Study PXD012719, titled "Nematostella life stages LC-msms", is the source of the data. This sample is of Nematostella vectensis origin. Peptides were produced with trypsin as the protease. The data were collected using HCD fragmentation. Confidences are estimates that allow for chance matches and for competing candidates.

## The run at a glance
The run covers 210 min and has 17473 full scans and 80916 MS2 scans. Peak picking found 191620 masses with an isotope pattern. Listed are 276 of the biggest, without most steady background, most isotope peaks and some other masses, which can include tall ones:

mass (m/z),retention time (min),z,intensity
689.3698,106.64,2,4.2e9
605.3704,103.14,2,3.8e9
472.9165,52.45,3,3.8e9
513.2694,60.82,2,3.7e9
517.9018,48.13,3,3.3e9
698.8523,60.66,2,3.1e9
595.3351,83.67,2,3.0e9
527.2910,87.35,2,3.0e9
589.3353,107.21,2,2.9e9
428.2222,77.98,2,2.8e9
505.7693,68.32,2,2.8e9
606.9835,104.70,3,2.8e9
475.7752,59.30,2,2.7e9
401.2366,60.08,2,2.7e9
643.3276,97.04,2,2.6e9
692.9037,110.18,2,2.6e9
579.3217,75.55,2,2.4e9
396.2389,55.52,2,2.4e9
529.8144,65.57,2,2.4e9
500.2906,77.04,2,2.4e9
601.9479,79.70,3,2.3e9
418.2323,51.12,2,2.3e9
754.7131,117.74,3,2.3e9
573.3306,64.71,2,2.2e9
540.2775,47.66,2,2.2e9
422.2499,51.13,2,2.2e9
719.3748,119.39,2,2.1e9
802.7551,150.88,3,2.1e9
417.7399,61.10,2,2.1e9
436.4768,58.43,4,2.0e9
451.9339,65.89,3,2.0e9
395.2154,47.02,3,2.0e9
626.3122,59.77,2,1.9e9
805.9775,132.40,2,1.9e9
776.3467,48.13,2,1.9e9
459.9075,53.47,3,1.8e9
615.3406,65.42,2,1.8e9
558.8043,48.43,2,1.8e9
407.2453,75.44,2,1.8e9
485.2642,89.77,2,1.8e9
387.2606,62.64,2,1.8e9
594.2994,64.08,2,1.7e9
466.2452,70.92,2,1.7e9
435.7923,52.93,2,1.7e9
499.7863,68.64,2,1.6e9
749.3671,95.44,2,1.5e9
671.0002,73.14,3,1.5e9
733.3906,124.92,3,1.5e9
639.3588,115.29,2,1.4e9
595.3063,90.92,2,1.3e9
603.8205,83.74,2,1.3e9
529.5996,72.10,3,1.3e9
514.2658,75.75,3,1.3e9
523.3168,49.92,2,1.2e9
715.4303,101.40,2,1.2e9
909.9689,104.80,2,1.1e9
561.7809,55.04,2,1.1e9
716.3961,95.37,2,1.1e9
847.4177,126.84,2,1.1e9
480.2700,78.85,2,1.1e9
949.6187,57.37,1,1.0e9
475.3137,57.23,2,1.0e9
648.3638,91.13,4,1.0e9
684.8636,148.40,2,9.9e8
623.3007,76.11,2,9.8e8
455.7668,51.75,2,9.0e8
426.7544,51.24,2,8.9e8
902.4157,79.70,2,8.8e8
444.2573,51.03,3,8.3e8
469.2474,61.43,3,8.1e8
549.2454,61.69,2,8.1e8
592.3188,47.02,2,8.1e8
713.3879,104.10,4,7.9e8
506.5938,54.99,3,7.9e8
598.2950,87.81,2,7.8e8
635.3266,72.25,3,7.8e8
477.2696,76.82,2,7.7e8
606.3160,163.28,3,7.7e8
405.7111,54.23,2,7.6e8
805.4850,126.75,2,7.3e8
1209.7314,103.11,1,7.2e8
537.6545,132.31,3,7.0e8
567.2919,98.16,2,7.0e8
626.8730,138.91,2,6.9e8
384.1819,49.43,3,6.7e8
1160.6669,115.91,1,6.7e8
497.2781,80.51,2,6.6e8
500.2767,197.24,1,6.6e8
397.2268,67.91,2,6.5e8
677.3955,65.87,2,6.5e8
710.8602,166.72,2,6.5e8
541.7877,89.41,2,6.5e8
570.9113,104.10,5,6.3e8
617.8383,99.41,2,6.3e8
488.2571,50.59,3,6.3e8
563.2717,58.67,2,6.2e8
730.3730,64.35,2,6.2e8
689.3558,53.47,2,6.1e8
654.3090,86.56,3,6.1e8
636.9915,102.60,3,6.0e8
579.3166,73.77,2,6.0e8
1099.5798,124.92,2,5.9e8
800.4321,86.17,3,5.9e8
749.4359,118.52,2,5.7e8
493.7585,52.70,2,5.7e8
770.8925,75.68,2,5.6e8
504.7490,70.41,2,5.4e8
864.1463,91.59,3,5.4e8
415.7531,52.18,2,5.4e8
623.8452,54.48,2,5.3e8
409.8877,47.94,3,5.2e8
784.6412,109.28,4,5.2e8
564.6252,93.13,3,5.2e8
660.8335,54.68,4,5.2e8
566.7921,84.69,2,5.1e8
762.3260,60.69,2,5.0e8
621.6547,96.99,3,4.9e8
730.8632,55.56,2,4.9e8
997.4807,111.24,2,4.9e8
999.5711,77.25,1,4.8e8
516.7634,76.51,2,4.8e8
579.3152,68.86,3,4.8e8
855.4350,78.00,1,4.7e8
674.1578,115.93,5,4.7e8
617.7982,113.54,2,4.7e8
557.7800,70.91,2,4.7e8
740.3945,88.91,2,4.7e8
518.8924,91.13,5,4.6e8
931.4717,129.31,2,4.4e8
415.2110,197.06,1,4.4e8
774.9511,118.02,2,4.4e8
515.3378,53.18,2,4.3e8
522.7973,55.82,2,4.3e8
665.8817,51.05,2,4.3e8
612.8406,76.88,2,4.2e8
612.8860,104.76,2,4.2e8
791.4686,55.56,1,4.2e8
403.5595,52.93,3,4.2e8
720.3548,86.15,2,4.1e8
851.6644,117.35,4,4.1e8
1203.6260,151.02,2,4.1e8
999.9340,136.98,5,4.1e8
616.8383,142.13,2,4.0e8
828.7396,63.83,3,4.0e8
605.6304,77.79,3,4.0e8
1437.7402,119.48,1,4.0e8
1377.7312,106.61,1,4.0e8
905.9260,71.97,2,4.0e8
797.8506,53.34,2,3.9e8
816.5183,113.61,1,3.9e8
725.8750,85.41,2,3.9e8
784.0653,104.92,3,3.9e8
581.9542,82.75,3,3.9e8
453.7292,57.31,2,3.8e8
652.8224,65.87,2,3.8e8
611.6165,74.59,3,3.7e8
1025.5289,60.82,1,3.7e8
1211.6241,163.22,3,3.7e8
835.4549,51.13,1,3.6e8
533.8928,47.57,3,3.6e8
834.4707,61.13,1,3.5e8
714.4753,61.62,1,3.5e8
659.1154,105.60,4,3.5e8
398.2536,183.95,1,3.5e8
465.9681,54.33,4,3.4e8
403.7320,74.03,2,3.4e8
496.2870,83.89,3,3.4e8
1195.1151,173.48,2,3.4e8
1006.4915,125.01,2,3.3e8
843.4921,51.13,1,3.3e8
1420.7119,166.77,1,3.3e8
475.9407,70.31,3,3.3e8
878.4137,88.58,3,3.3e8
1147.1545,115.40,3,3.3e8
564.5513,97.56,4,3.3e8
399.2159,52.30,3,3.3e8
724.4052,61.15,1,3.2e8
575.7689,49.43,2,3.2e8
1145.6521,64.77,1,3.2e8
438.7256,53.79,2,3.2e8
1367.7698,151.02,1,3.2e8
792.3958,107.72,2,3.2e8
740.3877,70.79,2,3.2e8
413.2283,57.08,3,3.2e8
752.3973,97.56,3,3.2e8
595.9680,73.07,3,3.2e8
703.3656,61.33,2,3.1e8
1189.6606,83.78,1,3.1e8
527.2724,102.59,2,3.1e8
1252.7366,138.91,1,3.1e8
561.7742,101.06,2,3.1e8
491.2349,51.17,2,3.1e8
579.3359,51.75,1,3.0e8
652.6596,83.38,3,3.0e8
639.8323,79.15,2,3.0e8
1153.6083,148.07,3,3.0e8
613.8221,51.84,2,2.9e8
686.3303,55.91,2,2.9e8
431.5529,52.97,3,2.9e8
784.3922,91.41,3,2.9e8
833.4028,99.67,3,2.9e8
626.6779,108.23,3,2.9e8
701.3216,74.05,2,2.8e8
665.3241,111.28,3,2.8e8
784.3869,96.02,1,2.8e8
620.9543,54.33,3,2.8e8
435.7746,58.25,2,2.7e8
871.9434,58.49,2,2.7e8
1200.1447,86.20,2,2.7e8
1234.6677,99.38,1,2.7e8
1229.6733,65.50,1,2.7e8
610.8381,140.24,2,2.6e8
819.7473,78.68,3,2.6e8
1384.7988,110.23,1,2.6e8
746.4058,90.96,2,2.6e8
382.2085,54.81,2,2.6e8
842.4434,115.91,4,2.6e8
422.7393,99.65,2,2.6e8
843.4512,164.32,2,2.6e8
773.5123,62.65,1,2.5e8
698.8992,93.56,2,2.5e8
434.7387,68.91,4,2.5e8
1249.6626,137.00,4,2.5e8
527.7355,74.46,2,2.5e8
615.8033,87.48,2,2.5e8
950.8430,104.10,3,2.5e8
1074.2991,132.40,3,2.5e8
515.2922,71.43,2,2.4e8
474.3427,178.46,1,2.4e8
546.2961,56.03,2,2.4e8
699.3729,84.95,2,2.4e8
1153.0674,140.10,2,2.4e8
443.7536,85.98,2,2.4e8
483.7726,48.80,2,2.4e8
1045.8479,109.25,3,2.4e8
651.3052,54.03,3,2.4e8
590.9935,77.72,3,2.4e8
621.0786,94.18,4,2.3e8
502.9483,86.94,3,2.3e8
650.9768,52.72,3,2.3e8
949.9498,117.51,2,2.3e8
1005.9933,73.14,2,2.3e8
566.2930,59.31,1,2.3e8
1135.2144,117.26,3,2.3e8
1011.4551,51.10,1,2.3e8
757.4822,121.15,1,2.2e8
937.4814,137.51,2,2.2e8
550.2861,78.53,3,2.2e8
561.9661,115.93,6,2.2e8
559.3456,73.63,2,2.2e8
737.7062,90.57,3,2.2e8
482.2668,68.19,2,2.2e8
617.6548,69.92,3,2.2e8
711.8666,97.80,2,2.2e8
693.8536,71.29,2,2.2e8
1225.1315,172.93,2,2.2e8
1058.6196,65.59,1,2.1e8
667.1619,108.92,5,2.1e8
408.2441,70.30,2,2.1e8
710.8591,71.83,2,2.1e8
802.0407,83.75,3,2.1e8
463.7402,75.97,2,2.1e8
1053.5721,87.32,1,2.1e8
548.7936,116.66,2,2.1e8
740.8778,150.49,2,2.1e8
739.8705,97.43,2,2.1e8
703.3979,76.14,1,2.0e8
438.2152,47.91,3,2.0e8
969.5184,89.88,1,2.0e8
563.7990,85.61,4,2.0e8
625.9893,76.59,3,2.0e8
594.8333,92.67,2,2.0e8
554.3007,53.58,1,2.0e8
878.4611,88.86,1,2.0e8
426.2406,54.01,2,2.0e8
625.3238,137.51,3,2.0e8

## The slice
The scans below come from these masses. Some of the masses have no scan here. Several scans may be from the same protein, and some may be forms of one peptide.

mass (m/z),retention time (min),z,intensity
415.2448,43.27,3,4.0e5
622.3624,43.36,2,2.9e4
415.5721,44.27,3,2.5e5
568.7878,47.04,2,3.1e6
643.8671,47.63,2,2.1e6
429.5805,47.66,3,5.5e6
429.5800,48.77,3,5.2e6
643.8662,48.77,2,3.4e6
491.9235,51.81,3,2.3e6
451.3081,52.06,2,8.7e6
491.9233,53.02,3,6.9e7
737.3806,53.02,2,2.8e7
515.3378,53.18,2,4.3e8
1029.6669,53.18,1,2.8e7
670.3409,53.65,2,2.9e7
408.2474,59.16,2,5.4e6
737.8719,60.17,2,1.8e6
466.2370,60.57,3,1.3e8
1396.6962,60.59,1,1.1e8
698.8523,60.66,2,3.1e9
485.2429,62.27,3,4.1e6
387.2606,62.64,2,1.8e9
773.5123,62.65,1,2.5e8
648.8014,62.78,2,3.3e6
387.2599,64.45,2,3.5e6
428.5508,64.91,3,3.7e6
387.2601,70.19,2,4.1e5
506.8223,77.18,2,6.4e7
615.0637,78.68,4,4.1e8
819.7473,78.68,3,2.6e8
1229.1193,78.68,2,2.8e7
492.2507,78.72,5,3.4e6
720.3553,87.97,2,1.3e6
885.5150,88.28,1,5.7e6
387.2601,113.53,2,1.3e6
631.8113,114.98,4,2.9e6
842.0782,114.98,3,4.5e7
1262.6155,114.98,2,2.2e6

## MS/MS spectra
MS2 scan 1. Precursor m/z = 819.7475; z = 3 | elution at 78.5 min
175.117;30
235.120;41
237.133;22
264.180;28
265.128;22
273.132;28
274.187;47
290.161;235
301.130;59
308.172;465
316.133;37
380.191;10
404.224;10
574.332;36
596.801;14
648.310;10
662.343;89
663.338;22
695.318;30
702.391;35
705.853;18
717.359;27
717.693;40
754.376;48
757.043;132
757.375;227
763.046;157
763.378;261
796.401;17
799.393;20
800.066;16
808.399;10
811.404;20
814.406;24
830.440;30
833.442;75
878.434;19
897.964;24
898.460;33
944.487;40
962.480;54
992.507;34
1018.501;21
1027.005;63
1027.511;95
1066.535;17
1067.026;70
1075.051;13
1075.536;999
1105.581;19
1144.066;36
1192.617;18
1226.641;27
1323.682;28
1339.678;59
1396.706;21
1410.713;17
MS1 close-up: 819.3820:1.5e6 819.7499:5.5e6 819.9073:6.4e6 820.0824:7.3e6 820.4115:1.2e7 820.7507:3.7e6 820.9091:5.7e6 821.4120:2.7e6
Peak assignments:
- 175.117: y1
- 235.120: internal HP
- 237.133: internal VH
- 290.161: b3-H2O
- 308.172: b3
- 404.224: y3
- 574.332: y5
- 596.801: y10(2+)
- 702.391: y6
- 717.359: y18(3+)
- 717.693: y18(3+) iso1
- 754.376: internal PEEELR
- 763.046: y19(3+)
- 763.378: y19(3+) iso1
- 814.406: b14(2+)
- 830.440: y7
- 833.442: y14(2+)
- 878.434: b15(2+)
- 897.964: y15(2+)
- 898.460: y15(2+) iso1
- 962.480: y16(2+)
- 1018.501: b18-H2O(2+)
- 1027.005: y17(2+)
- 1027.511: b18(2+)
- 1066.535: y18-H2O(2+)
- 1067.026: y18-NH3(2+)
- 1075.536: y18(2+)
- 1144.066: y19(2+)
- 1192.617: y10
- 1339.678: y11
- 1396.706: y12
Proposed peptides:
1) AVHPEEELRGFAQYQQGIQTR - 99%

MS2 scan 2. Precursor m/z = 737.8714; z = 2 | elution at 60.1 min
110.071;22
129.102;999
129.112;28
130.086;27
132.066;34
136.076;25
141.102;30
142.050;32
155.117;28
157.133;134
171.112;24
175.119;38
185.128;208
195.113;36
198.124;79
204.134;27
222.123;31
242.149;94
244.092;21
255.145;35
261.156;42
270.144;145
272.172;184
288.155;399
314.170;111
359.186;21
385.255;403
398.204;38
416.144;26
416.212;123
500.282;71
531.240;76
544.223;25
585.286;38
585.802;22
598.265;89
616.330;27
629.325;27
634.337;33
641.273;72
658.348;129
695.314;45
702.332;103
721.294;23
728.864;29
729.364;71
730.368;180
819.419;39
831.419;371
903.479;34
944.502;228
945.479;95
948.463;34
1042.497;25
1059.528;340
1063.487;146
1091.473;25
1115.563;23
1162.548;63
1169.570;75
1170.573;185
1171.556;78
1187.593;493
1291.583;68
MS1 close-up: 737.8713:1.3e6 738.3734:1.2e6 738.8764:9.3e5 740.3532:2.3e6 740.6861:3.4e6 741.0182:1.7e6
Peak assignments:
- 129.112: R immonium
- 175.119: y1
- 244.092: internal QD
- 255.145: y2-NH3
- 270.144: b2-H2O
- 272.172: y2
- 288.155: b2
- 385.255: y3
- 398.204: b3-H2O
- 416.212: b3
- 500.282: y4
- 531.240: b4
- 585.286: y10-H2O(2+)
- 629.325: y5
- 728.864: parent-H2O(2+)
- 729.364: parent-NH3(2+)
- 730.368: y6
- 831.419: y7
- 944.502: y8
- 1042.497: y9-NH3
- 1059.528: y9
- 1169.570: y10-H2O
- 1187.593: y10
Proposed peptides:
1) TK[Carboxymethyl]QDLTTEDIPR - 45%
2) [Carboxymethyl]-TKQDLTTEDIPR - 10%
Localization is not certain.

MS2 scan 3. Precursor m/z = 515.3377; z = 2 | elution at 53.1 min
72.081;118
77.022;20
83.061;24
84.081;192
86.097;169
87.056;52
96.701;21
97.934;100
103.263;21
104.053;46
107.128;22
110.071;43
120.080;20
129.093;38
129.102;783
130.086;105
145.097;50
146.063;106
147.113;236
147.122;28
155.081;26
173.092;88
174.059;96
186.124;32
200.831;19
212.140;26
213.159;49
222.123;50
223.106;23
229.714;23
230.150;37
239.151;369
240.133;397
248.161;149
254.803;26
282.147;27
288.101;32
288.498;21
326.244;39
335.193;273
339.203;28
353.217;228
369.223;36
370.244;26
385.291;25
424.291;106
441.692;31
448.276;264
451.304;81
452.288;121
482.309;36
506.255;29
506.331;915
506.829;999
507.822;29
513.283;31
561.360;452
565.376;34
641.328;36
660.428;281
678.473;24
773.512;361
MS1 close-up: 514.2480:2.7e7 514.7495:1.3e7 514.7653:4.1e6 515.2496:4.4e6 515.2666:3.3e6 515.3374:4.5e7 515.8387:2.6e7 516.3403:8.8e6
Peak assignments:
- 72.081: V immonium
- 84.081: K-NH3 immonium
- 86.097: L/I immonium
- 129.102: y1-H2O
- 130.086: y1-NH3
- 147.113: y1
- 213.159: internal LV
- 230.150: y2-H2O
- 239.151: b2-H2O
- 240.133: b2-NH3
- 248.161: y2
- 326.244: internal LVL
- 335.193: y3
- 353.217: b3-NH3
- 370.244: b3
- 448.276: y4
- 451.304: y8(2+)
- 452.288: b4-NH3
- 506.331: parent-H2O(2+)
- 506.829: parent-H2O(2+) iso1
- 561.360: y5
- 660.428: y6
- 773.512: y7
Proposed peptides:
1) QKLVLLSTK - 99%

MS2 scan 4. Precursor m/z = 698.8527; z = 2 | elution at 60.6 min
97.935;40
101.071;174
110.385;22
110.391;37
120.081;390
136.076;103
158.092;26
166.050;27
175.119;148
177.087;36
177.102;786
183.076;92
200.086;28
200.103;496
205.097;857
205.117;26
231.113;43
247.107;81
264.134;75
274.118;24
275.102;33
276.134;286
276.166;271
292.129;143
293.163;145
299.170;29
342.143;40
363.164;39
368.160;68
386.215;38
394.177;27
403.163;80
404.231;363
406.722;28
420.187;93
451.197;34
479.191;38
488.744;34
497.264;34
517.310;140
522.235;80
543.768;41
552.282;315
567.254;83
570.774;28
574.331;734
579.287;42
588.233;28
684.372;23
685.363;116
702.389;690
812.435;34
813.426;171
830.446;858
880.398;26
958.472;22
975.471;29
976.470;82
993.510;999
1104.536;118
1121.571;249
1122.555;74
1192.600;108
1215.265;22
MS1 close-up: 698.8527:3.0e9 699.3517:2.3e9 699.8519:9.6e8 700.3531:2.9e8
Compared with scan 1, the neutral mass is about 1060.53 Da lighter. Recurring here: scan 1's y1, y5, y6, y7 and y10.
Peak assignments:
- 101.071: Q immonium
- 120.081: F immonium
- 136.076: Y immonium
- 158.092: y1-NH3
- 175.119: y1
- 177.102: a2
- 200.103: internal AQ
- 205.097: b2
- 264.134: internal QY-CO
- 276.134: b3
- 276.166: y2
- 292.129: internal QY
- 299.170: internal QGI
- 363.164: internal AQY
- 386.215: y3-H2O
- 406.722: y7-H2O(2+)
- 420.187: internal QYQ
- 488.744: y8-NH3(2+)
- 497.264: y8(2+)
- 517.310: y4
- 552.282: y9-H2O(2+)
- 567.254: b5
- 574.331: y5
- 684.372: y6-H2O
- 685.363: y6-NH3
- 702.389: y6
- 812.435: y7-H2O
- 813.426: y7-NH3
- 830.446: y7
- 880.398: b8
- 975.471: b9-H2O
- 993.510: y8
- 1104.536: y9-NH3
- 1121.571: y9
- 1192.600: y10
Proposed peptides:
1) GFAQYQQGIQTR - 99%

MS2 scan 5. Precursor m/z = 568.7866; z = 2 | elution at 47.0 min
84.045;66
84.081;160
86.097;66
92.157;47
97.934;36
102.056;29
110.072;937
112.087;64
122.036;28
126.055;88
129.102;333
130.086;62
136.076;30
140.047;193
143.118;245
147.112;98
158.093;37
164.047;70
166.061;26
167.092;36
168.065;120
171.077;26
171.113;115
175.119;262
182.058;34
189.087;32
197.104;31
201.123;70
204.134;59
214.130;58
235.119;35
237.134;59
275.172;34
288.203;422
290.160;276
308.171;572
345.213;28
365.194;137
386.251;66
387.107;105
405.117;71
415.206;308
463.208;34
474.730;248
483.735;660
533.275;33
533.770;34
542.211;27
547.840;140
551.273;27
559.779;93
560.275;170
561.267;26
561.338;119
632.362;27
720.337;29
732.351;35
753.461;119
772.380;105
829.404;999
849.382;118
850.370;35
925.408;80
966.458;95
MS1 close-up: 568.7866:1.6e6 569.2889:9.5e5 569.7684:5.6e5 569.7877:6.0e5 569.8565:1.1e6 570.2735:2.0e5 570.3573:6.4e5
Peak assignments:
- 84.045: E-H2O immonium
- 86.097: L/I immonium
- 102.056: E immonium
- 110.072: H immonium
- 112.087: R-NH3 immonium
- 143.118: a2
- 158.093: y1-NH3
- 171.113: b2
- 175.119: y1
- 235.119: internal HP
- 237.134: internal VH
- 288.203: y2
- 290.160: b3-H2O
- 308.171: b3
- 415.206: y6(2+)
- 474.730: y7-H2O(2+)
- 483.735: y7(2+)
- 533.275: y8(2+)
- 542.211: internal PE[Carbamidomethyl]EE
- 559.779: parent-H2O(2+)
- 560.275: parent-NH3(2+)
- 720.337: b6
- 732.351: y5
- 829.404: y6
- 849.382: b7
- 966.458: y7
Proposed peptides:
1) AVHPE[Carbamidomethyl]EELR - 35%
2) AVHPEE[Carbamidomethyl]ELR - 35%
3) AVHPEEE[Carbamidomethyl]LR - 10%
Localization is not certain.

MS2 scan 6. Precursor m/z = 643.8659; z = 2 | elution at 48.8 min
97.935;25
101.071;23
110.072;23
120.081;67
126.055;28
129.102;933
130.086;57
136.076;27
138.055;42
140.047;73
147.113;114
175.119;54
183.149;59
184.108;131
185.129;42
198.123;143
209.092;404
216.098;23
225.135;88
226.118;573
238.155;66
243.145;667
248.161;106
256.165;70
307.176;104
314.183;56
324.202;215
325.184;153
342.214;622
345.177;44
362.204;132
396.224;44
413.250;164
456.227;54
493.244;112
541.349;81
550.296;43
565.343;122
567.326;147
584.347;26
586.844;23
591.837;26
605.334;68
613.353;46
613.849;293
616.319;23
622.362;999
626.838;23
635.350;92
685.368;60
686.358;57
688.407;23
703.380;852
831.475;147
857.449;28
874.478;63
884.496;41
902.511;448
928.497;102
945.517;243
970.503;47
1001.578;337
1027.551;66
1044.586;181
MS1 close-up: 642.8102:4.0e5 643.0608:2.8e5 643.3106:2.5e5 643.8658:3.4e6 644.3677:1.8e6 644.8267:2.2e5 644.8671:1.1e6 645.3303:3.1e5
Peak assignments:
- 129.102: y1-H2O
- 130.086: y1-NH3
- 147.113: y1
- 216.098: internal NT
- 225.135: b2-H2O
- 226.118: b2-NH3
- 243.145: b2
- 248.161: y2
- 324.202: b3-H2O
- 325.184: b3-NH3
- 342.214: b3
- 345.177: y3-NH3
- 362.204: y3
- 396.224: b4-NH3
- 413.250: b4
- 456.227: internal PLMN
- 493.244: y4
- 567.326: b5-NH3
- 584.347: b5
- 586.844: y10(2+)
- 635.350: parent-NH3(2+)
- 685.368: y6-H2O
- 686.358: y6-NH3
- 703.380: y6
- 857.449: y7-NH3
- 874.478: y7
- 928.497: y8-NH3
- 945.517: y8
- 1027.551: y9-NH3
- 1044.586: y9
Proposed peptides:
1) NKVAK[Carbamyl]PLMNTK - 90%

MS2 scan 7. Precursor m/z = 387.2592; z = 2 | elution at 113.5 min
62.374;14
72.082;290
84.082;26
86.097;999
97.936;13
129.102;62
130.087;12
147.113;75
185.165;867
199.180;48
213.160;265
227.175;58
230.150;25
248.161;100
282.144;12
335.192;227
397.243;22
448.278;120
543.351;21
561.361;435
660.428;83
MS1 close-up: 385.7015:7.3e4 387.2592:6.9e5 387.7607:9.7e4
Relative to scan 3, this peptide measures about 256.16 Da lighter. Recurring here: scan 3's y1, y2, y3, y4, y5 and y6.
Peak assignments:
- 72.082: V immonium
- 84.082: K-NH3 immonium
- 86.097: L/I immonium
- 129.102: y1-H2O
- 130.087: y1-NH3
- 147.113: y1
- 185.165: a2
- 199.180: internal LL-CO
- 213.160: b2
- 227.175: internal LL
- 230.150: y2-H2O
- 248.161: y2
- 335.192: y3
- 448.278: y4
- 543.351: y5-H2O
- 561.361: y5
- 660.428: y6
Proposed peptides:
1) LVLLSTK - 99%

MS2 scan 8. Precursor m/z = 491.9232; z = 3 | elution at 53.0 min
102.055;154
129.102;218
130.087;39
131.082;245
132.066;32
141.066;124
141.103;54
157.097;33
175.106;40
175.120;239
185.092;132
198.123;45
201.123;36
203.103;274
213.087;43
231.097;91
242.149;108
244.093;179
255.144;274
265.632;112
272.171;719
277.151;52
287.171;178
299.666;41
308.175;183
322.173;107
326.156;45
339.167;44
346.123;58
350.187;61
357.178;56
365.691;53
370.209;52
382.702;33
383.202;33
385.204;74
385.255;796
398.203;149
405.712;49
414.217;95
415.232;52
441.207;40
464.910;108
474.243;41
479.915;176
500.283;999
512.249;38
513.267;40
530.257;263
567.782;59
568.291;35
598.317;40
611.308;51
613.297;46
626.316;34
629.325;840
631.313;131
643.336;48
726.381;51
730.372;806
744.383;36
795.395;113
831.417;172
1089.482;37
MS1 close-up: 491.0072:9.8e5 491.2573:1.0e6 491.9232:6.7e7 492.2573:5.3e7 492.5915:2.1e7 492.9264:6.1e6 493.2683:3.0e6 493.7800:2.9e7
Peak assignments:
- 102.055: E immonium
- 131.082: a1
- 175.106: internal TT-CO
- 175.120: y1
- 185.092: internal TT-H2O
- 203.103: internal TT
- 213.087: internal TE-H2O
- 231.097: internal TE
- 244.093: internal QD
- 255.144: y2-NH3
- 265.632: b4(2+)
- 272.171: y2
- 287.171: b2
- 322.173: b5(2+)
- 346.123: internal TED
- 357.178: y6-NH3(2+)
- 365.691: y6(2+)
- 385.255: y3
- 398.203: b3-NH3
- 414.217: b7-H2O(2+)
- 415.232: b3
- 500.283: y4
- 512.249: b4-H2O
- 530.257: b4
- 611.308: y5-H2O
- 626.316: b5-NH3
- 629.325: y5
- 643.336: b5
- 726.381: b6-H2O
- 730.372: y6
- 744.383: b6
- 831.417: y7
Proposed peptides:
1) [Carbamidomethyl]-TKQDLTTEDIPR - 50%
2) TK[Carbamidomethyl]QDLTTEDIPR - 25%
Localization is not certain.

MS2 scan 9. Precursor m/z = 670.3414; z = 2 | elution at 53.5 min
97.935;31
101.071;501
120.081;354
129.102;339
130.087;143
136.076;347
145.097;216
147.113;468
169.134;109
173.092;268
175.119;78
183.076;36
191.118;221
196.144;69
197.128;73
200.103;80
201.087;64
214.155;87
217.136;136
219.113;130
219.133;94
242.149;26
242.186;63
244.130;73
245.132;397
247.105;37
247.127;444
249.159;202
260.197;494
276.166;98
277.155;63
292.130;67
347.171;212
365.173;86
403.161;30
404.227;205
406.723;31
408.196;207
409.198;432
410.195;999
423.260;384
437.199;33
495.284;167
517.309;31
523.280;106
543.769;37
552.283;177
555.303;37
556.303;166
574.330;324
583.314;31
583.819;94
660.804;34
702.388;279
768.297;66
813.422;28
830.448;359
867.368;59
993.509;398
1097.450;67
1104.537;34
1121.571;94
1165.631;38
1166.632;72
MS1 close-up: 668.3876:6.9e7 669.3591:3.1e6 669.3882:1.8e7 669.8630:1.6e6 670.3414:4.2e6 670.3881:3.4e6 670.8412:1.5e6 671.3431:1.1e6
Relative to scan 4, the neutral mass is about 57.02 Da lighter. Recurring here: scan 4's y1, y2, y4, y5, y6, y7, y8 and y9. Shifted by that mass: that scan's b3 to 219.113 (b2 here).
Peak assignments:
- 101.071: Q immonium
- 120.081: F immonium
- 136.076: Y immonium
- 175.119: y1
- 191.118: a2
- 219.113: b2
- 276.166: y2
- 347.171: b3
- 404.227: y3
- 406.723: y7-H2O(2+)
- 517.309: y4
- 552.283: y9-H2O(2+)
- 574.330: y5
- 702.388: y6
- 813.422: y7-NH3
- 830.448: y7
- 993.509: y8
- 1104.537: y9-NH3
- 1121.571: y9
Proposed peptides:
1) FAQYQQGIQTR - 99%

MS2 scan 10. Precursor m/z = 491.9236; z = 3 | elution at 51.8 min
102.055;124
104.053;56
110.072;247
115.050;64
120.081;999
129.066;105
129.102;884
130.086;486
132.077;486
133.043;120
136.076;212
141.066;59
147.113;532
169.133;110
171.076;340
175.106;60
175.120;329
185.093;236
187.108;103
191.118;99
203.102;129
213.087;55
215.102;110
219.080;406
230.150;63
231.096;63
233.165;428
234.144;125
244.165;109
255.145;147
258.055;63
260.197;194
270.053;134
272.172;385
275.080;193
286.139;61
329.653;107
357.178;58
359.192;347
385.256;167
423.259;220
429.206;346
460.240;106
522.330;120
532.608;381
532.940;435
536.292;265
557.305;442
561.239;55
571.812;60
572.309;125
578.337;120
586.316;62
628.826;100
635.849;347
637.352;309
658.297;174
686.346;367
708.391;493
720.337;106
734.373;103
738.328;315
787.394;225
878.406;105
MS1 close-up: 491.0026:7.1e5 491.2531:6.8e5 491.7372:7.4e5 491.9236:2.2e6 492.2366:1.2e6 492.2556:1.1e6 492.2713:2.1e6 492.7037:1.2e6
Peak assignments:
- 102.055: E immonium
- 175.120: y1
- 230.150: b2
- 255.145: y2-NH3
- 272.172: y2
- 385.256: y3
- 557.305: y4
- 586.316: b5
- 686.346: y5
- 787.394: y6
Proposed peptides:
1) TKQDLTTED[Carbamidomethyl]IPR - 70%

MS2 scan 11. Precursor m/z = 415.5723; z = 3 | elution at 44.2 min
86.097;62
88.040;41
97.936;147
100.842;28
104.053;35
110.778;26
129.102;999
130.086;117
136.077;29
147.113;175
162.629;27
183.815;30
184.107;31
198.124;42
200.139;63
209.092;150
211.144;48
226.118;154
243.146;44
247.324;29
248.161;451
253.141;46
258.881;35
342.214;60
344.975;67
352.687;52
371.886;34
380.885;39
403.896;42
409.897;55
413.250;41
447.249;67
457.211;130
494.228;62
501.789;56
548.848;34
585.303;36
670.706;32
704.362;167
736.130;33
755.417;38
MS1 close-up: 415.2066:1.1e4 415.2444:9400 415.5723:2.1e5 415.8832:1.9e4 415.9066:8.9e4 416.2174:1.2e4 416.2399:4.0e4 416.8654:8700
Against scan 6, the neutral mass is about 42.02 Da lighter. Shared peaks include that scan's b2, b3, b4, y1 and y2.
Peak assignments:
- 86.097: L/I immonium
- 104.053: M immonium
- 129.102: y1-H2O
- 130.086: y1-NH3
- 147.113: y1
- 198.124: b4-H2O(2+)
- 200.139: internal AK
- 211.144: internal PL
- 226.118: b2-NH3
- 243.146: b2
- 248.161: y2
- 342.214: b3
- 352.687: y6(2+)
- 409.897: parent-NH3(3+)
- 413.250: b4
- 457.211: internal PLMN[Deamidated]
- 494.228: y4
- 501.789: y9(2+)
- 704.362: y6
Proposed peptides:
1) NKVAKPLMN[Deamidated]TK - 99%

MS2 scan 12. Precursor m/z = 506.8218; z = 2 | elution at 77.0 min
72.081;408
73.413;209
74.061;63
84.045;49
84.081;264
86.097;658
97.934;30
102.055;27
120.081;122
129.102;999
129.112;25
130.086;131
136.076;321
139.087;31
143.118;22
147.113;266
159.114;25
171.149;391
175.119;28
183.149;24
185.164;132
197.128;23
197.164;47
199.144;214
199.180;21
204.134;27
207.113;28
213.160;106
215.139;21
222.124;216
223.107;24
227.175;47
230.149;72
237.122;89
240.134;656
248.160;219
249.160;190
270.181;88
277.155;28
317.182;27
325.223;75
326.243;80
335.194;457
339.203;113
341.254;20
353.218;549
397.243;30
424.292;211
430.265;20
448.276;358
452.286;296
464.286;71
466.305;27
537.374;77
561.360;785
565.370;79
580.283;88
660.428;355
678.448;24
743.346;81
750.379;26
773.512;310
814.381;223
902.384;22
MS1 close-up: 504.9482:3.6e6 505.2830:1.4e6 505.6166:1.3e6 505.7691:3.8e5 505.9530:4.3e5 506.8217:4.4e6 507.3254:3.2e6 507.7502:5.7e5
Relative to scan 3, the neutral mass is about 17.03 Da lighter. The peaks in common include scan 3's y1, y2, y3, y4, y5, y6 and y7. Moved by the same mass: scan 3's b3 to 353.218.
Peak assignments:
- 72.081: V immonium
- 74.061: T immonium
- 84.045: a1
- 84.081: K-NH3 immonium
- 86.097: L/I immonium
- 129.102: y1-H2O
- 130.086: y1-NH3
- 147.113: y1
- 185.164: internal LV-CO
- 199.180: internal LL-CO
- 213.160: internal LV
- 222.124: b2-H2O
- 223.107: b2-NH3
- 227.175: internal LL
- 230.149: y2-H2O
- 240.134: b2
- 248.160: y2
- 317.182: y3-H2O
- 325.223: a3
- 326.243: internal LVL
- 335.194: y3
- 341.254: internal KLV
- 353.218: b3
- 424.292: a4
- 430.265: y4-H2O
- 448.276: y4
- 452.286: b4
- 537.374: a5
- 561.360: y5
- 565.370: b5
- 660.428: y6
- 678.448: b6
- 773.512: y7
Proposed peptides:
1) [Gln->pyro-Glu]-QKLVLLSTK - 99%

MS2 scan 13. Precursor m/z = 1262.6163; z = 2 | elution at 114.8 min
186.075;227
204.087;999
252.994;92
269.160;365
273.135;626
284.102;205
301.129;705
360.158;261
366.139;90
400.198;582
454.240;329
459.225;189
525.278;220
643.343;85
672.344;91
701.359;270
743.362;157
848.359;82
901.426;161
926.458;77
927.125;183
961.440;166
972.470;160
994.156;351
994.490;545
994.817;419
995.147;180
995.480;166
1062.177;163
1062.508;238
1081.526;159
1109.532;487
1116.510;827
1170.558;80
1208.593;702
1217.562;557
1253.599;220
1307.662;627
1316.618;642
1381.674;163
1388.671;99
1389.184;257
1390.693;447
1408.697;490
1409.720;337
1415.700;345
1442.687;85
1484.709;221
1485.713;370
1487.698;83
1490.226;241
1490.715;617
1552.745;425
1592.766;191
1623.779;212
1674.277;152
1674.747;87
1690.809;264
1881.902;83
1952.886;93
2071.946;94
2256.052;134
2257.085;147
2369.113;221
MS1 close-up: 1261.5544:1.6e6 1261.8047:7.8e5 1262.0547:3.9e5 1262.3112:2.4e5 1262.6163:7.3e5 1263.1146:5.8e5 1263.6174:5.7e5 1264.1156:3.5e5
Peak assignments:
- 269.160: y2
- 360.158: b3
- 454.240: y4
- 459.225: b4
- 525.278: y5
- 643.343: b6
- 672.344: y6
- 901.426: b8
- 972.470: b9
- 1081.526: a10
- 1109.532: b10
- 1116.510: y10
- 1208.593: b11
- 1217.562: y11
- 1253.599: parent-H2O(2+)
- 1307.662: b12
- 1316.618: y12
- 1390.693: b13-H2O
- 1408.697: b13
- 1415.700: y13
- 1552.745: y14
- 1623.779: y15
- 1881.902: y17
- 1952.886: y18
- 2256.052: b21
- 2369.113: b22
Proposed peptides:
1) MVEVLAEEAHVVTPMSEFAGQIH - 99%

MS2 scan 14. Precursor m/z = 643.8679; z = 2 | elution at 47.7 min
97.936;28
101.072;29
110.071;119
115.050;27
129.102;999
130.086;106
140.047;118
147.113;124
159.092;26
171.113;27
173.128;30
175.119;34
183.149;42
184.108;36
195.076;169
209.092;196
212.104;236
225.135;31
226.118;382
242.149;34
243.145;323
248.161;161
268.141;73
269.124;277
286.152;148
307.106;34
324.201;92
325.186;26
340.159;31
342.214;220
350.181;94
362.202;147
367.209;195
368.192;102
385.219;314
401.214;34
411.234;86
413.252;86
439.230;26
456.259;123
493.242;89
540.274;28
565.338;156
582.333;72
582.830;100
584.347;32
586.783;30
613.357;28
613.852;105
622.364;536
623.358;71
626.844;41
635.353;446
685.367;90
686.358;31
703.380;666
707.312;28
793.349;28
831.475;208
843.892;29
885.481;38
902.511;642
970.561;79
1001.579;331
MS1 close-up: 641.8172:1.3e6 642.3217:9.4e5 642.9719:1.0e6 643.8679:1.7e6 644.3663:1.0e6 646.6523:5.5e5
Same precursor as scan 6. A modification may sit on another residue here, which would move the fragments between the two sites. Recurring here: that scan's b5, y1, y2, y3, y4 and y6.
Peak assignments:
- 129.102: y1-H2O
- 130.086: y1-NH3
- 147.113: y1
- 171.113: internal VA
- 248.161: y2
- 268.141: b2-H2O
- 269.124: b2-NH3
- 286.152: b2
- 362.202: y3
- 367.209: b3-H2O
- 368.192: b3-NH3
- 385.219: b3
- 439.230: b4-NH3
- 456.259: b4
- 493.242: y4
- 565.338: y10(2+)
- 584.347: b5
- 635.353: parent-NH3(2+)
- 685.367: y6-H2O
- 686.358: y6-NH3
- 703.380: y6
- 831.475: y7
- 885.481: y8-NH3
- 902.511: y8
- 1001.579: y9
Proposed peptides:
1) [Carbamyl]-NKVAKPLMNTK - 90%

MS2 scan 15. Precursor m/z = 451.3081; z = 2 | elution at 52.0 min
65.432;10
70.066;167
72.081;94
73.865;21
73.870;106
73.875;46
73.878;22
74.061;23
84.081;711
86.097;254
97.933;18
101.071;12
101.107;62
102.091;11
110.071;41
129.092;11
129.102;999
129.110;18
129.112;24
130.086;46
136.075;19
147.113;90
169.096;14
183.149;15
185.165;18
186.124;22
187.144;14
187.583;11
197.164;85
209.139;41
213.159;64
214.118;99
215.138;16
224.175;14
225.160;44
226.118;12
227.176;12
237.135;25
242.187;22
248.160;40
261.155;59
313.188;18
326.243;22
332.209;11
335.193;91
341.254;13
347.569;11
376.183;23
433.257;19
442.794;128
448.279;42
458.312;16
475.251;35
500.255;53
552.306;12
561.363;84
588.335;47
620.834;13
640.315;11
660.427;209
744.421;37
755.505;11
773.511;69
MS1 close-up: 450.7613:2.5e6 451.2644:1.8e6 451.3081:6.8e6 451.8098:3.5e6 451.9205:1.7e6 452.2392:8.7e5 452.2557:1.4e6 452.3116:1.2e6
Compared with scan 3, this peptide measures about 128.06 Da lighter. Recurring here: that scan's y1, y2, y3, y4, y5, y6 and y7. Shifted by that mass: scan 3's b3 to 242.187 (b2 here).
Peak assignments:
- 72.081: V immonium
- 74.061: T immonium
- 84.081: K-NH3 immonium
- 86.097: L/I immonium
- 101.107: a1
- 129.102: y1-H2O
- 130.086: y1-NH3
- 147.113: y1
- 224.175: b2-H2O
- 225.160: b2-NH3
- 242.187: b2
- 248.160: y2
- 326.243: internal LVL
- 335.193: y3
- 341.254: b3
- 442.794: parent-NH3(2+)
- 448.279: y4
- 561.363: y5
- 660.427: y6
- 755.505: b7
- 773.511: y7
Proposed peptides:
1) KLVLLSTK - 99%

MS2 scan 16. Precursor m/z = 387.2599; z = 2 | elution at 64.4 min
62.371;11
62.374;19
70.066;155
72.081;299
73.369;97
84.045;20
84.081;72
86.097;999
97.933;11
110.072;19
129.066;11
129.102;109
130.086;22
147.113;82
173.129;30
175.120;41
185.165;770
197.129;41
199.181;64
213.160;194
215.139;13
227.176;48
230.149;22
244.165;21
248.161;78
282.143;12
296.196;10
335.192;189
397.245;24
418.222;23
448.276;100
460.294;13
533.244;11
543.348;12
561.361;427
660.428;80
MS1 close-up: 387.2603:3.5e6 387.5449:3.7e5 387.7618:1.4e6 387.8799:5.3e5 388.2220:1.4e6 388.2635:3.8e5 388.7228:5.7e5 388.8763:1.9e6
Same precursor as scan 7, but 49 min earlier. Recurring here: that scan's b2, y1, y2, y3, y4, y5 and y6.
Peak assignments:
- 72.081: V immonium
- 84.081: K-NH3 immonium
- 86.097: L/I immonium
- 129.102: y1-H2O
- 130.086: y1-NH3
- 147.113: y1
- 185.165: a2
- 199.181: internal LL-CO
- 213.160: b2
- 227.176: internal LL
- 230.149: y2-H2O
- 248.161: y2
- 335.192: y3
- 448.276: y4
- 543.348: y5-H2O
- 561.361: y5
- 660.428: y6
Proposed peptides:
1) LVLLSTK - 98%

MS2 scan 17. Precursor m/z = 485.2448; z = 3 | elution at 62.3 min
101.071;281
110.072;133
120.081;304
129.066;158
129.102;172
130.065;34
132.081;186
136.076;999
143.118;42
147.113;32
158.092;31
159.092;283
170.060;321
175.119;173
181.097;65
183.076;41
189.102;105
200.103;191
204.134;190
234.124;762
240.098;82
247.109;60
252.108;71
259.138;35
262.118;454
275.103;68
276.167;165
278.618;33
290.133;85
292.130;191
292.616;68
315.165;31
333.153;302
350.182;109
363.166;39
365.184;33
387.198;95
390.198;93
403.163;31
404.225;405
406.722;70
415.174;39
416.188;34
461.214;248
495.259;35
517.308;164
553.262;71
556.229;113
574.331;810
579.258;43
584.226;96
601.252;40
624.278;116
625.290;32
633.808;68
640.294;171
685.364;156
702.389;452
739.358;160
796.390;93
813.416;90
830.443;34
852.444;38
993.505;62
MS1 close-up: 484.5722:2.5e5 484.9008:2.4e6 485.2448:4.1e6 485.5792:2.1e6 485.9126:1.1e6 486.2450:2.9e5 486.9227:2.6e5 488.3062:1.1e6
Against scan 4, this peptide measures about 57.02 Da heavier. The peaks in common include scan 4's y1, y2, y4, y5, y6, y7 and y8. Moved by the same mass: scan 4's b2 to 262.118, b3 to 333.153, b5 to 624.278.
Peak assignments:
- 101.071: Q immonium
- 120.081: F immonium
- 136.076: Y immonium
- 158.092: y1-NH3
- 175.119: y1
- 200.103: internal AQ
- 234.124: a2
- 259.138: y2-NH3
- 262.118: b2
- 276.167: y2
- 292.130: internal QY
- 333.153: b3
- 363.166: internal AQY
- 387.198: y3-NH3
- 404.225: y3
- 406.722: y7-H2O(2+)
- 461.214: b4
- 517.308: y4
- 574.331: y5
- 624.278: b5
- 685.364: y6-NH3
- 702.389: y6
- 813.416: y7-NH3
- 830.443: y7
- 993.505: y8
Proposed peptides:
1) [Carbamidomethyl]-GFAQYQQGIQTR - 70%

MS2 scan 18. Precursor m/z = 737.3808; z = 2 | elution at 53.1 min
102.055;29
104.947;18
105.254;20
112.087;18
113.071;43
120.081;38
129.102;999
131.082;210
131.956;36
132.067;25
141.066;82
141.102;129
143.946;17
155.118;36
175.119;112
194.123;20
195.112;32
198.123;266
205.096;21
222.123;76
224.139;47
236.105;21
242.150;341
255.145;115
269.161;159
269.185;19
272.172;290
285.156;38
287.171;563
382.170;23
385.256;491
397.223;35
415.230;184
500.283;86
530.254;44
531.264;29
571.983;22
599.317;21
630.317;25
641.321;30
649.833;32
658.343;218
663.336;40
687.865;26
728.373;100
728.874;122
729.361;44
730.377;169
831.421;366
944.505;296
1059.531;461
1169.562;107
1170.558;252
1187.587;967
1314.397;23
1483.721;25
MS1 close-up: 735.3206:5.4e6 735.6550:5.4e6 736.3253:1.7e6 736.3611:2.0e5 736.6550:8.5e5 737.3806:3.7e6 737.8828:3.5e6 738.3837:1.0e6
Peak assignments:
- 102.055: E immonium
- 112.087: R-NH3 immonium
- 131.082: a1
- 175.119: y1
- 255.145: y2-NH3
- 269.161: b2-H2O
- 272.172: y2
- 287.171: b2
- 385.256: y3
- 397.223: b3-H2O
- 415.230: b3
- 500.283: y4
- 530.254: b4
- 641.321: b11-H2O(2+)
- 649.833: y11-NH3(2+)
- 658.343: y11(2+)
- 728.373: parent-H2O(2+)
- 728.874: parent-NH3(2+)
- 730.377: y6
- 831.421: y7
- 944.505: y8
- 1059.531: y9
- 1170.558: y10-NH3
- 1187.587: y10
Proposed peptides:
1) [Carbamidomethyl]-TKQDLTTEDIPR - 70%

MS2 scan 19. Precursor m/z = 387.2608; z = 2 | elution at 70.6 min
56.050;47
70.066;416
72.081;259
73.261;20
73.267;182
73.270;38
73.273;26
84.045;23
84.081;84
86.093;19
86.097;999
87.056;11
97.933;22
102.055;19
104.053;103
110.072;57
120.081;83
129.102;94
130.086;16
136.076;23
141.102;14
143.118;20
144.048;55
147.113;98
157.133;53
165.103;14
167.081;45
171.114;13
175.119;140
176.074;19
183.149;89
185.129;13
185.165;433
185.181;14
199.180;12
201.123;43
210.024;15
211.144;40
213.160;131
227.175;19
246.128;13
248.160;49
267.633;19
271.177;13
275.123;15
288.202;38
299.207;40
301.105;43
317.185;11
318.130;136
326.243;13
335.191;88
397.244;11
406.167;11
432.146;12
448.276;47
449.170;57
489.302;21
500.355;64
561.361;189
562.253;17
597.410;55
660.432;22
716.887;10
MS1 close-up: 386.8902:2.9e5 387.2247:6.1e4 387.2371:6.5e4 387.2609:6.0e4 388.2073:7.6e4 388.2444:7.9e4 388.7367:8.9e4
Same precursor as scan 16, but 6 min later. Shared peaks include scan 16's b2, y1, y2, y3, y4, y5 and y6.
Peak assignments:
- 72.081: V immonium
- 84.081: K-NH3 immonium
- 86.097: L/I immonium
- 129.102: y1-H2O
- 130.086: y1-NH3
- 147.113: y1
- 185.165: a2
- 199.180: internal LL-CO
- 201.123: internal LS
- 213.160: b2
- 227.175: internal LL
- 248.160: y2
- 317.185: y3-H2O
- 326.243: b3
- 335.191: y3
- 448.276: y4
- 561.361: y5
- 660.432: y6
Proposed peptides:
1) LVLLSTK - 95%

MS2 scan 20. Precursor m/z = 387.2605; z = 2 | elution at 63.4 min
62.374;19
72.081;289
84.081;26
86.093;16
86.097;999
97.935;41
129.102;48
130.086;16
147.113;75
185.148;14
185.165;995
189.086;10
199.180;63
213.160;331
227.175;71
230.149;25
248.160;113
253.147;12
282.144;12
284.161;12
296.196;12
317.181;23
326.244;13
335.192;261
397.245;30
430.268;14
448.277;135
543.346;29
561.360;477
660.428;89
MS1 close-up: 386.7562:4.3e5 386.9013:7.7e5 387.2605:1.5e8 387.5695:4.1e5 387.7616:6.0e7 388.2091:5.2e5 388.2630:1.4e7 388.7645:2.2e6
Same precursor as scan 19, but 7 min earlier. Shared peaks include scan 19's b2, b3, y1, y2, y3, y4, y5 and y6.
Peak assignments:
- 72.081: V immonium
- 84.081: K-NH3 immonium
- 86.097: L/I immonium
- 129.102: y1-H2O
- 130.086: y1-NH3
- 147.113: y1
- 185.165: a2
- 189.086: internal ST
- 199.180: internal LL-CO
- 213.160: b2
- 227.175: internal LL
- 230.149: y2-H2O
- 248.160: y2
- 317.181: y3-H2O
- 326.244: b3
- 335.192: y3
- 430.268: y4-H2O
- 448.277: y4
- 543.346: y5-H2O
- 561.360: y5
- 660.428: y6
Proposed peptides:
1) LVLLSTK - 98%

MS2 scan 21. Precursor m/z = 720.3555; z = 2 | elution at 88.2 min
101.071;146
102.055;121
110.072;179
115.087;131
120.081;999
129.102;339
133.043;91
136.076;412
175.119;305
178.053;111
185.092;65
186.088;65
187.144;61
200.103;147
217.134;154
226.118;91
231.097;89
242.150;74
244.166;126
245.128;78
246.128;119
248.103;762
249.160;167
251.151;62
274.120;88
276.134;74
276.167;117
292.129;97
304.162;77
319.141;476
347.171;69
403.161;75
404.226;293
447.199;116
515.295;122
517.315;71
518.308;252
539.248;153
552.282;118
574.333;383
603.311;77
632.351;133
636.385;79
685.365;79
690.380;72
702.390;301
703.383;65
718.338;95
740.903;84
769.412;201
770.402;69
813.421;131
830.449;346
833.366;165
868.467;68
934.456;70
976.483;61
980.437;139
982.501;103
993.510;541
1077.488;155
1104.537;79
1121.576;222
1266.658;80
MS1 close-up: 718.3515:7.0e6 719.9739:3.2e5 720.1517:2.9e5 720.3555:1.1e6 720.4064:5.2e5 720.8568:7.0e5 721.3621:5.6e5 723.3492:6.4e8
Compared with scan 4, the neutral mass is about 43.01 Da heavier. Recurring here: scan 4's y1, y2, y4, y5, y6, y7, y8 and y9. Moved by the same mass: scan 4's b2 to 248.103, b3 to 319.141.
Peak assignments:
- 101.071: Q immonium
- 120.081: F immonium
- 136.076: Y immonium
- 175.119: y1
- 186.088: internal QG
- 200.103: internal AQ
- 242.150: internal IQ
- 248.103: b2
- 276.167: y2
- 292.129: internal QY
- 319.141: b3
- 347.171: internal FAQ
- 404.226: y3
- 447.199: b4
- 517.315: y4
- 552.282: y9-H2O(2+)
- 574.333: y5
- 685.365: y6-NH3
- 702.390: y6
- 813.421: y7-NH3
- 830.449: y7
- 976.483: y8-NH3
- 993.510: y8
- 1104.537: y9-NH3
- 1121.576: y9
Proposed peptides:
1) [Carbamyl]-GFAQYQQGIQTR - 85%

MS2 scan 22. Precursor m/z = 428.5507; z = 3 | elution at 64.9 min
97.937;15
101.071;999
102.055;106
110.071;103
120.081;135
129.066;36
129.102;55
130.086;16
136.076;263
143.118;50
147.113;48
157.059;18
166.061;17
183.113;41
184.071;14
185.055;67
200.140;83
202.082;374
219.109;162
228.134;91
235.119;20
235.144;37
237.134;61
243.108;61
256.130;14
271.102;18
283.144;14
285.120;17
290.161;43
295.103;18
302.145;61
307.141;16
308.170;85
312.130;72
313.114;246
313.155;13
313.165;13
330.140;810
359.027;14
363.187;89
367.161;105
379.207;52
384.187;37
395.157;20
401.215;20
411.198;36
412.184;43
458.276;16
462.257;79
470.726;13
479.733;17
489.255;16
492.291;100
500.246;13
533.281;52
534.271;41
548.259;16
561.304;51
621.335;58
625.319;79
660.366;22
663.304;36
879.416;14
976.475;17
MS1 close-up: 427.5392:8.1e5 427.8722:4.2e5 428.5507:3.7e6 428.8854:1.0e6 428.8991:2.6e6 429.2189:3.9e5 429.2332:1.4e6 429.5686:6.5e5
Peak assignments:
- 102.055: E immonium
- 110.071: H immonium
- 120.081: F immonium
- 143.118: a2
- 290.161: b3-H2O
- 308.170: b3
- 379.207: y3
- 479.733: y8-H2O(2+)
- 492.291: y4
- 534.271: b5
- 548.259: y9-H2O(2+)
- 621.335: y5
- 663.304: b6
- 879.416: y7
- 976.475: y8
Proposed peptides:
1) AVHPEEELRGF - 90%

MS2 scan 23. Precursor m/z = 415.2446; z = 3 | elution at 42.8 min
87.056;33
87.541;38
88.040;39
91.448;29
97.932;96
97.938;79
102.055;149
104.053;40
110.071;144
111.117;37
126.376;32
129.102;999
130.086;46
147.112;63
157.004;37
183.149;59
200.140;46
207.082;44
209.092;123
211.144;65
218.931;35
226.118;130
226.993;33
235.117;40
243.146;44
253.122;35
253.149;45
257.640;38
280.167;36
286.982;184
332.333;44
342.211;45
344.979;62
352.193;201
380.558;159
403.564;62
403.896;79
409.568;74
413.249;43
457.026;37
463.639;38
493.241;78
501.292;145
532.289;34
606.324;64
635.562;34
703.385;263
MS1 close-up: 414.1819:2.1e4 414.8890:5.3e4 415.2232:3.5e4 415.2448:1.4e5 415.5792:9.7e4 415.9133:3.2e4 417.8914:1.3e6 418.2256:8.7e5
Compared with scan 11, this peptide measures about 0.98 Da lighter. Recurring here: that scan's b2, b3, b4 and y1. Shifted by that mass, divided by the ion's charge: scan 11's y4 to 493.241, y6 to 703.385, y6(2+) to 352.193, y9(2+) to 501.292.
Peak assignments:
- 87.056: a1
- 104.053: M immonium
- 129.102: y1-H2O
- 130.086: y1-NH3
- 147.112: y1
- 226.118: b2-NH3
- 243.146: b2
- 342.211: b3
- 352.193: y6(2+)
- 409.568: parent-NH3(3+)
- 413.249: b4
- 493.241: y4
- 501.292: y9(2+)
- 606.324: y5
- 703.385: y6
Proposed peptides:
1) NKVAKPLMNTK - 99%

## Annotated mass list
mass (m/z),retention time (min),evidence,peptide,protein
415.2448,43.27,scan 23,NKVAKPLMNTK,Vitellogenin (A7S177)
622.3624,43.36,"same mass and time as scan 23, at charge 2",NKVAKPLMNTK,Vitellogenin (A7S177)
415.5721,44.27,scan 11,NKVAKPLMN[Deamidated]TK,Vitellogenin (A7S177)
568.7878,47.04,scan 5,AVHPE[Carbamidomethyl]EELR (only a guess),"Vitellogenin (A7S177), if the peptide is right"
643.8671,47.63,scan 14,[Carbamyl]-NKVAKPLMNTK,Vitellogenin (A7S177)
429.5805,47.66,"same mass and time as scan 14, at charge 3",[Carbamyl]-NKVAKPLMNTK,Vitellogenin (A7S177)
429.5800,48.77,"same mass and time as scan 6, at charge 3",NKVAK[Carbamyl]PLMNTK,Vitellogenin (A7S177)
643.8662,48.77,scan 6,NKVAK[Carbamyl]PLMNTK,Vitellogenin (A7S177)
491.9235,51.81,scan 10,TKQDLTTED[Carbamidomethyl]IPR (uncertain),"Vitellogenin (A7S177), if the peptide is right"
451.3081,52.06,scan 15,KLVLLSTK,Vitellogenin (A7S177)
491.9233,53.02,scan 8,[Carbamidomethyl]-TKQDLTTEDIPR (only a guess),"Vitellogenin (A7S177), if the peptide is right"
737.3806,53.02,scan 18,[Carbamidomethyl]-TKQDLTTEDIPR (uncertain),"Vitellogenin (A7S177), if the peptide is right"
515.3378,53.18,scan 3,QKLVLLSTK,Vitellogenin (A7S177)
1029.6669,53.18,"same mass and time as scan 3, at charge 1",QKLVLLSTK,Vitellogenin (A7S177)
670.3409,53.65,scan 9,FAQYQQGIQTR,Vitellogenin (A7S177)
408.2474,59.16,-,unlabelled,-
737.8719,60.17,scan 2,TK[Carboxymethyl]QDLTTEDIPR (only a guess),"Vitellogenin (A7S177), if the peptide is right"
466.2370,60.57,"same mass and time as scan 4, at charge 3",GFAQYQQGIQTR,Vitellogenin (A7S177)
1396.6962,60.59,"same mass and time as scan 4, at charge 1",GFAQYQQGIQTR,Vitellogenin (A7S177)
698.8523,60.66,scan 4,GFAQYQQGIQTR,Vitellogenin (A7S177)
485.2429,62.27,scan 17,[Carbamidomethyl]-GFAQYQQGIQTR (uncertain),"Vitellogenin (A7S177), if the peptide is right"
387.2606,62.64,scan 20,LVLLSTK,Vitellogenin (A7S177)
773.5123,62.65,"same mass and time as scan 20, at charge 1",LVLLSTK,Vitellogenin (A7S177)
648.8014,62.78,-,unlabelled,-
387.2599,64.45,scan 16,LVLLSTK,Vitellogenin (A7S177)
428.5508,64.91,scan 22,AVHPEEELRGF,Vitellogenin (A7S177)
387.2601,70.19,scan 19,LVLLSTK,Vitellogenin (A7S177)
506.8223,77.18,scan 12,[Gln->pyro-Glu]-QKLVLLSTK,Vitellogenin (A7S177)
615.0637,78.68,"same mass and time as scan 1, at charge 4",AVHPEEELRGFAQYQQGIQTR,Vitellogenin (A7S177)
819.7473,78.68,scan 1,AVHPEEELRGFAQYQQGIQTR,Vitellogenin (A7S177)
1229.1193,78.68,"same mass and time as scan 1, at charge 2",AVHPEEELRGFAQYQQGIQTR,Vitellogenin (A7S177)
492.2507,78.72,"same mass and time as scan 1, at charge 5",AVHPEEELRGFAQYQQGIQTR,Vitellogenin (A7S177)
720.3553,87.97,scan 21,[Carbamyl]-GFAQYQQGIQTR,Vitellogenin (A7S177)
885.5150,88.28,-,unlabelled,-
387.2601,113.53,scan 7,LVLLSTK,Vitellogenin (A7S177)
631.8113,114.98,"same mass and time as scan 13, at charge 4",MVEVLAEEAHVVTPMSEFAGQIH,Vitellogenin (A7S177)
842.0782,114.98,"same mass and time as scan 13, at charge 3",MVEVLAEEAHVVTPMSEFAGQIH,Vitellogenin (A7S177)
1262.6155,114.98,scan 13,MVEVLAEEAHVVTPMSEFAGQIH,Vitellogenin (A7S177)

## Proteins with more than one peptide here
- Scans 1, 3, 4, 6, 7, 9, 11, 12, 13, 14, 15, 16, 19, 20, 21, 22 and 23: 9 peptides of Vitellogenin (NEMVEDRAFT_v1g205229, A7S177). These scans cover residues 308-330, 335-354 and 362-382 of its 1488 residues. Scans 2, 5, 8, 10, 17 and 18 may belong here too.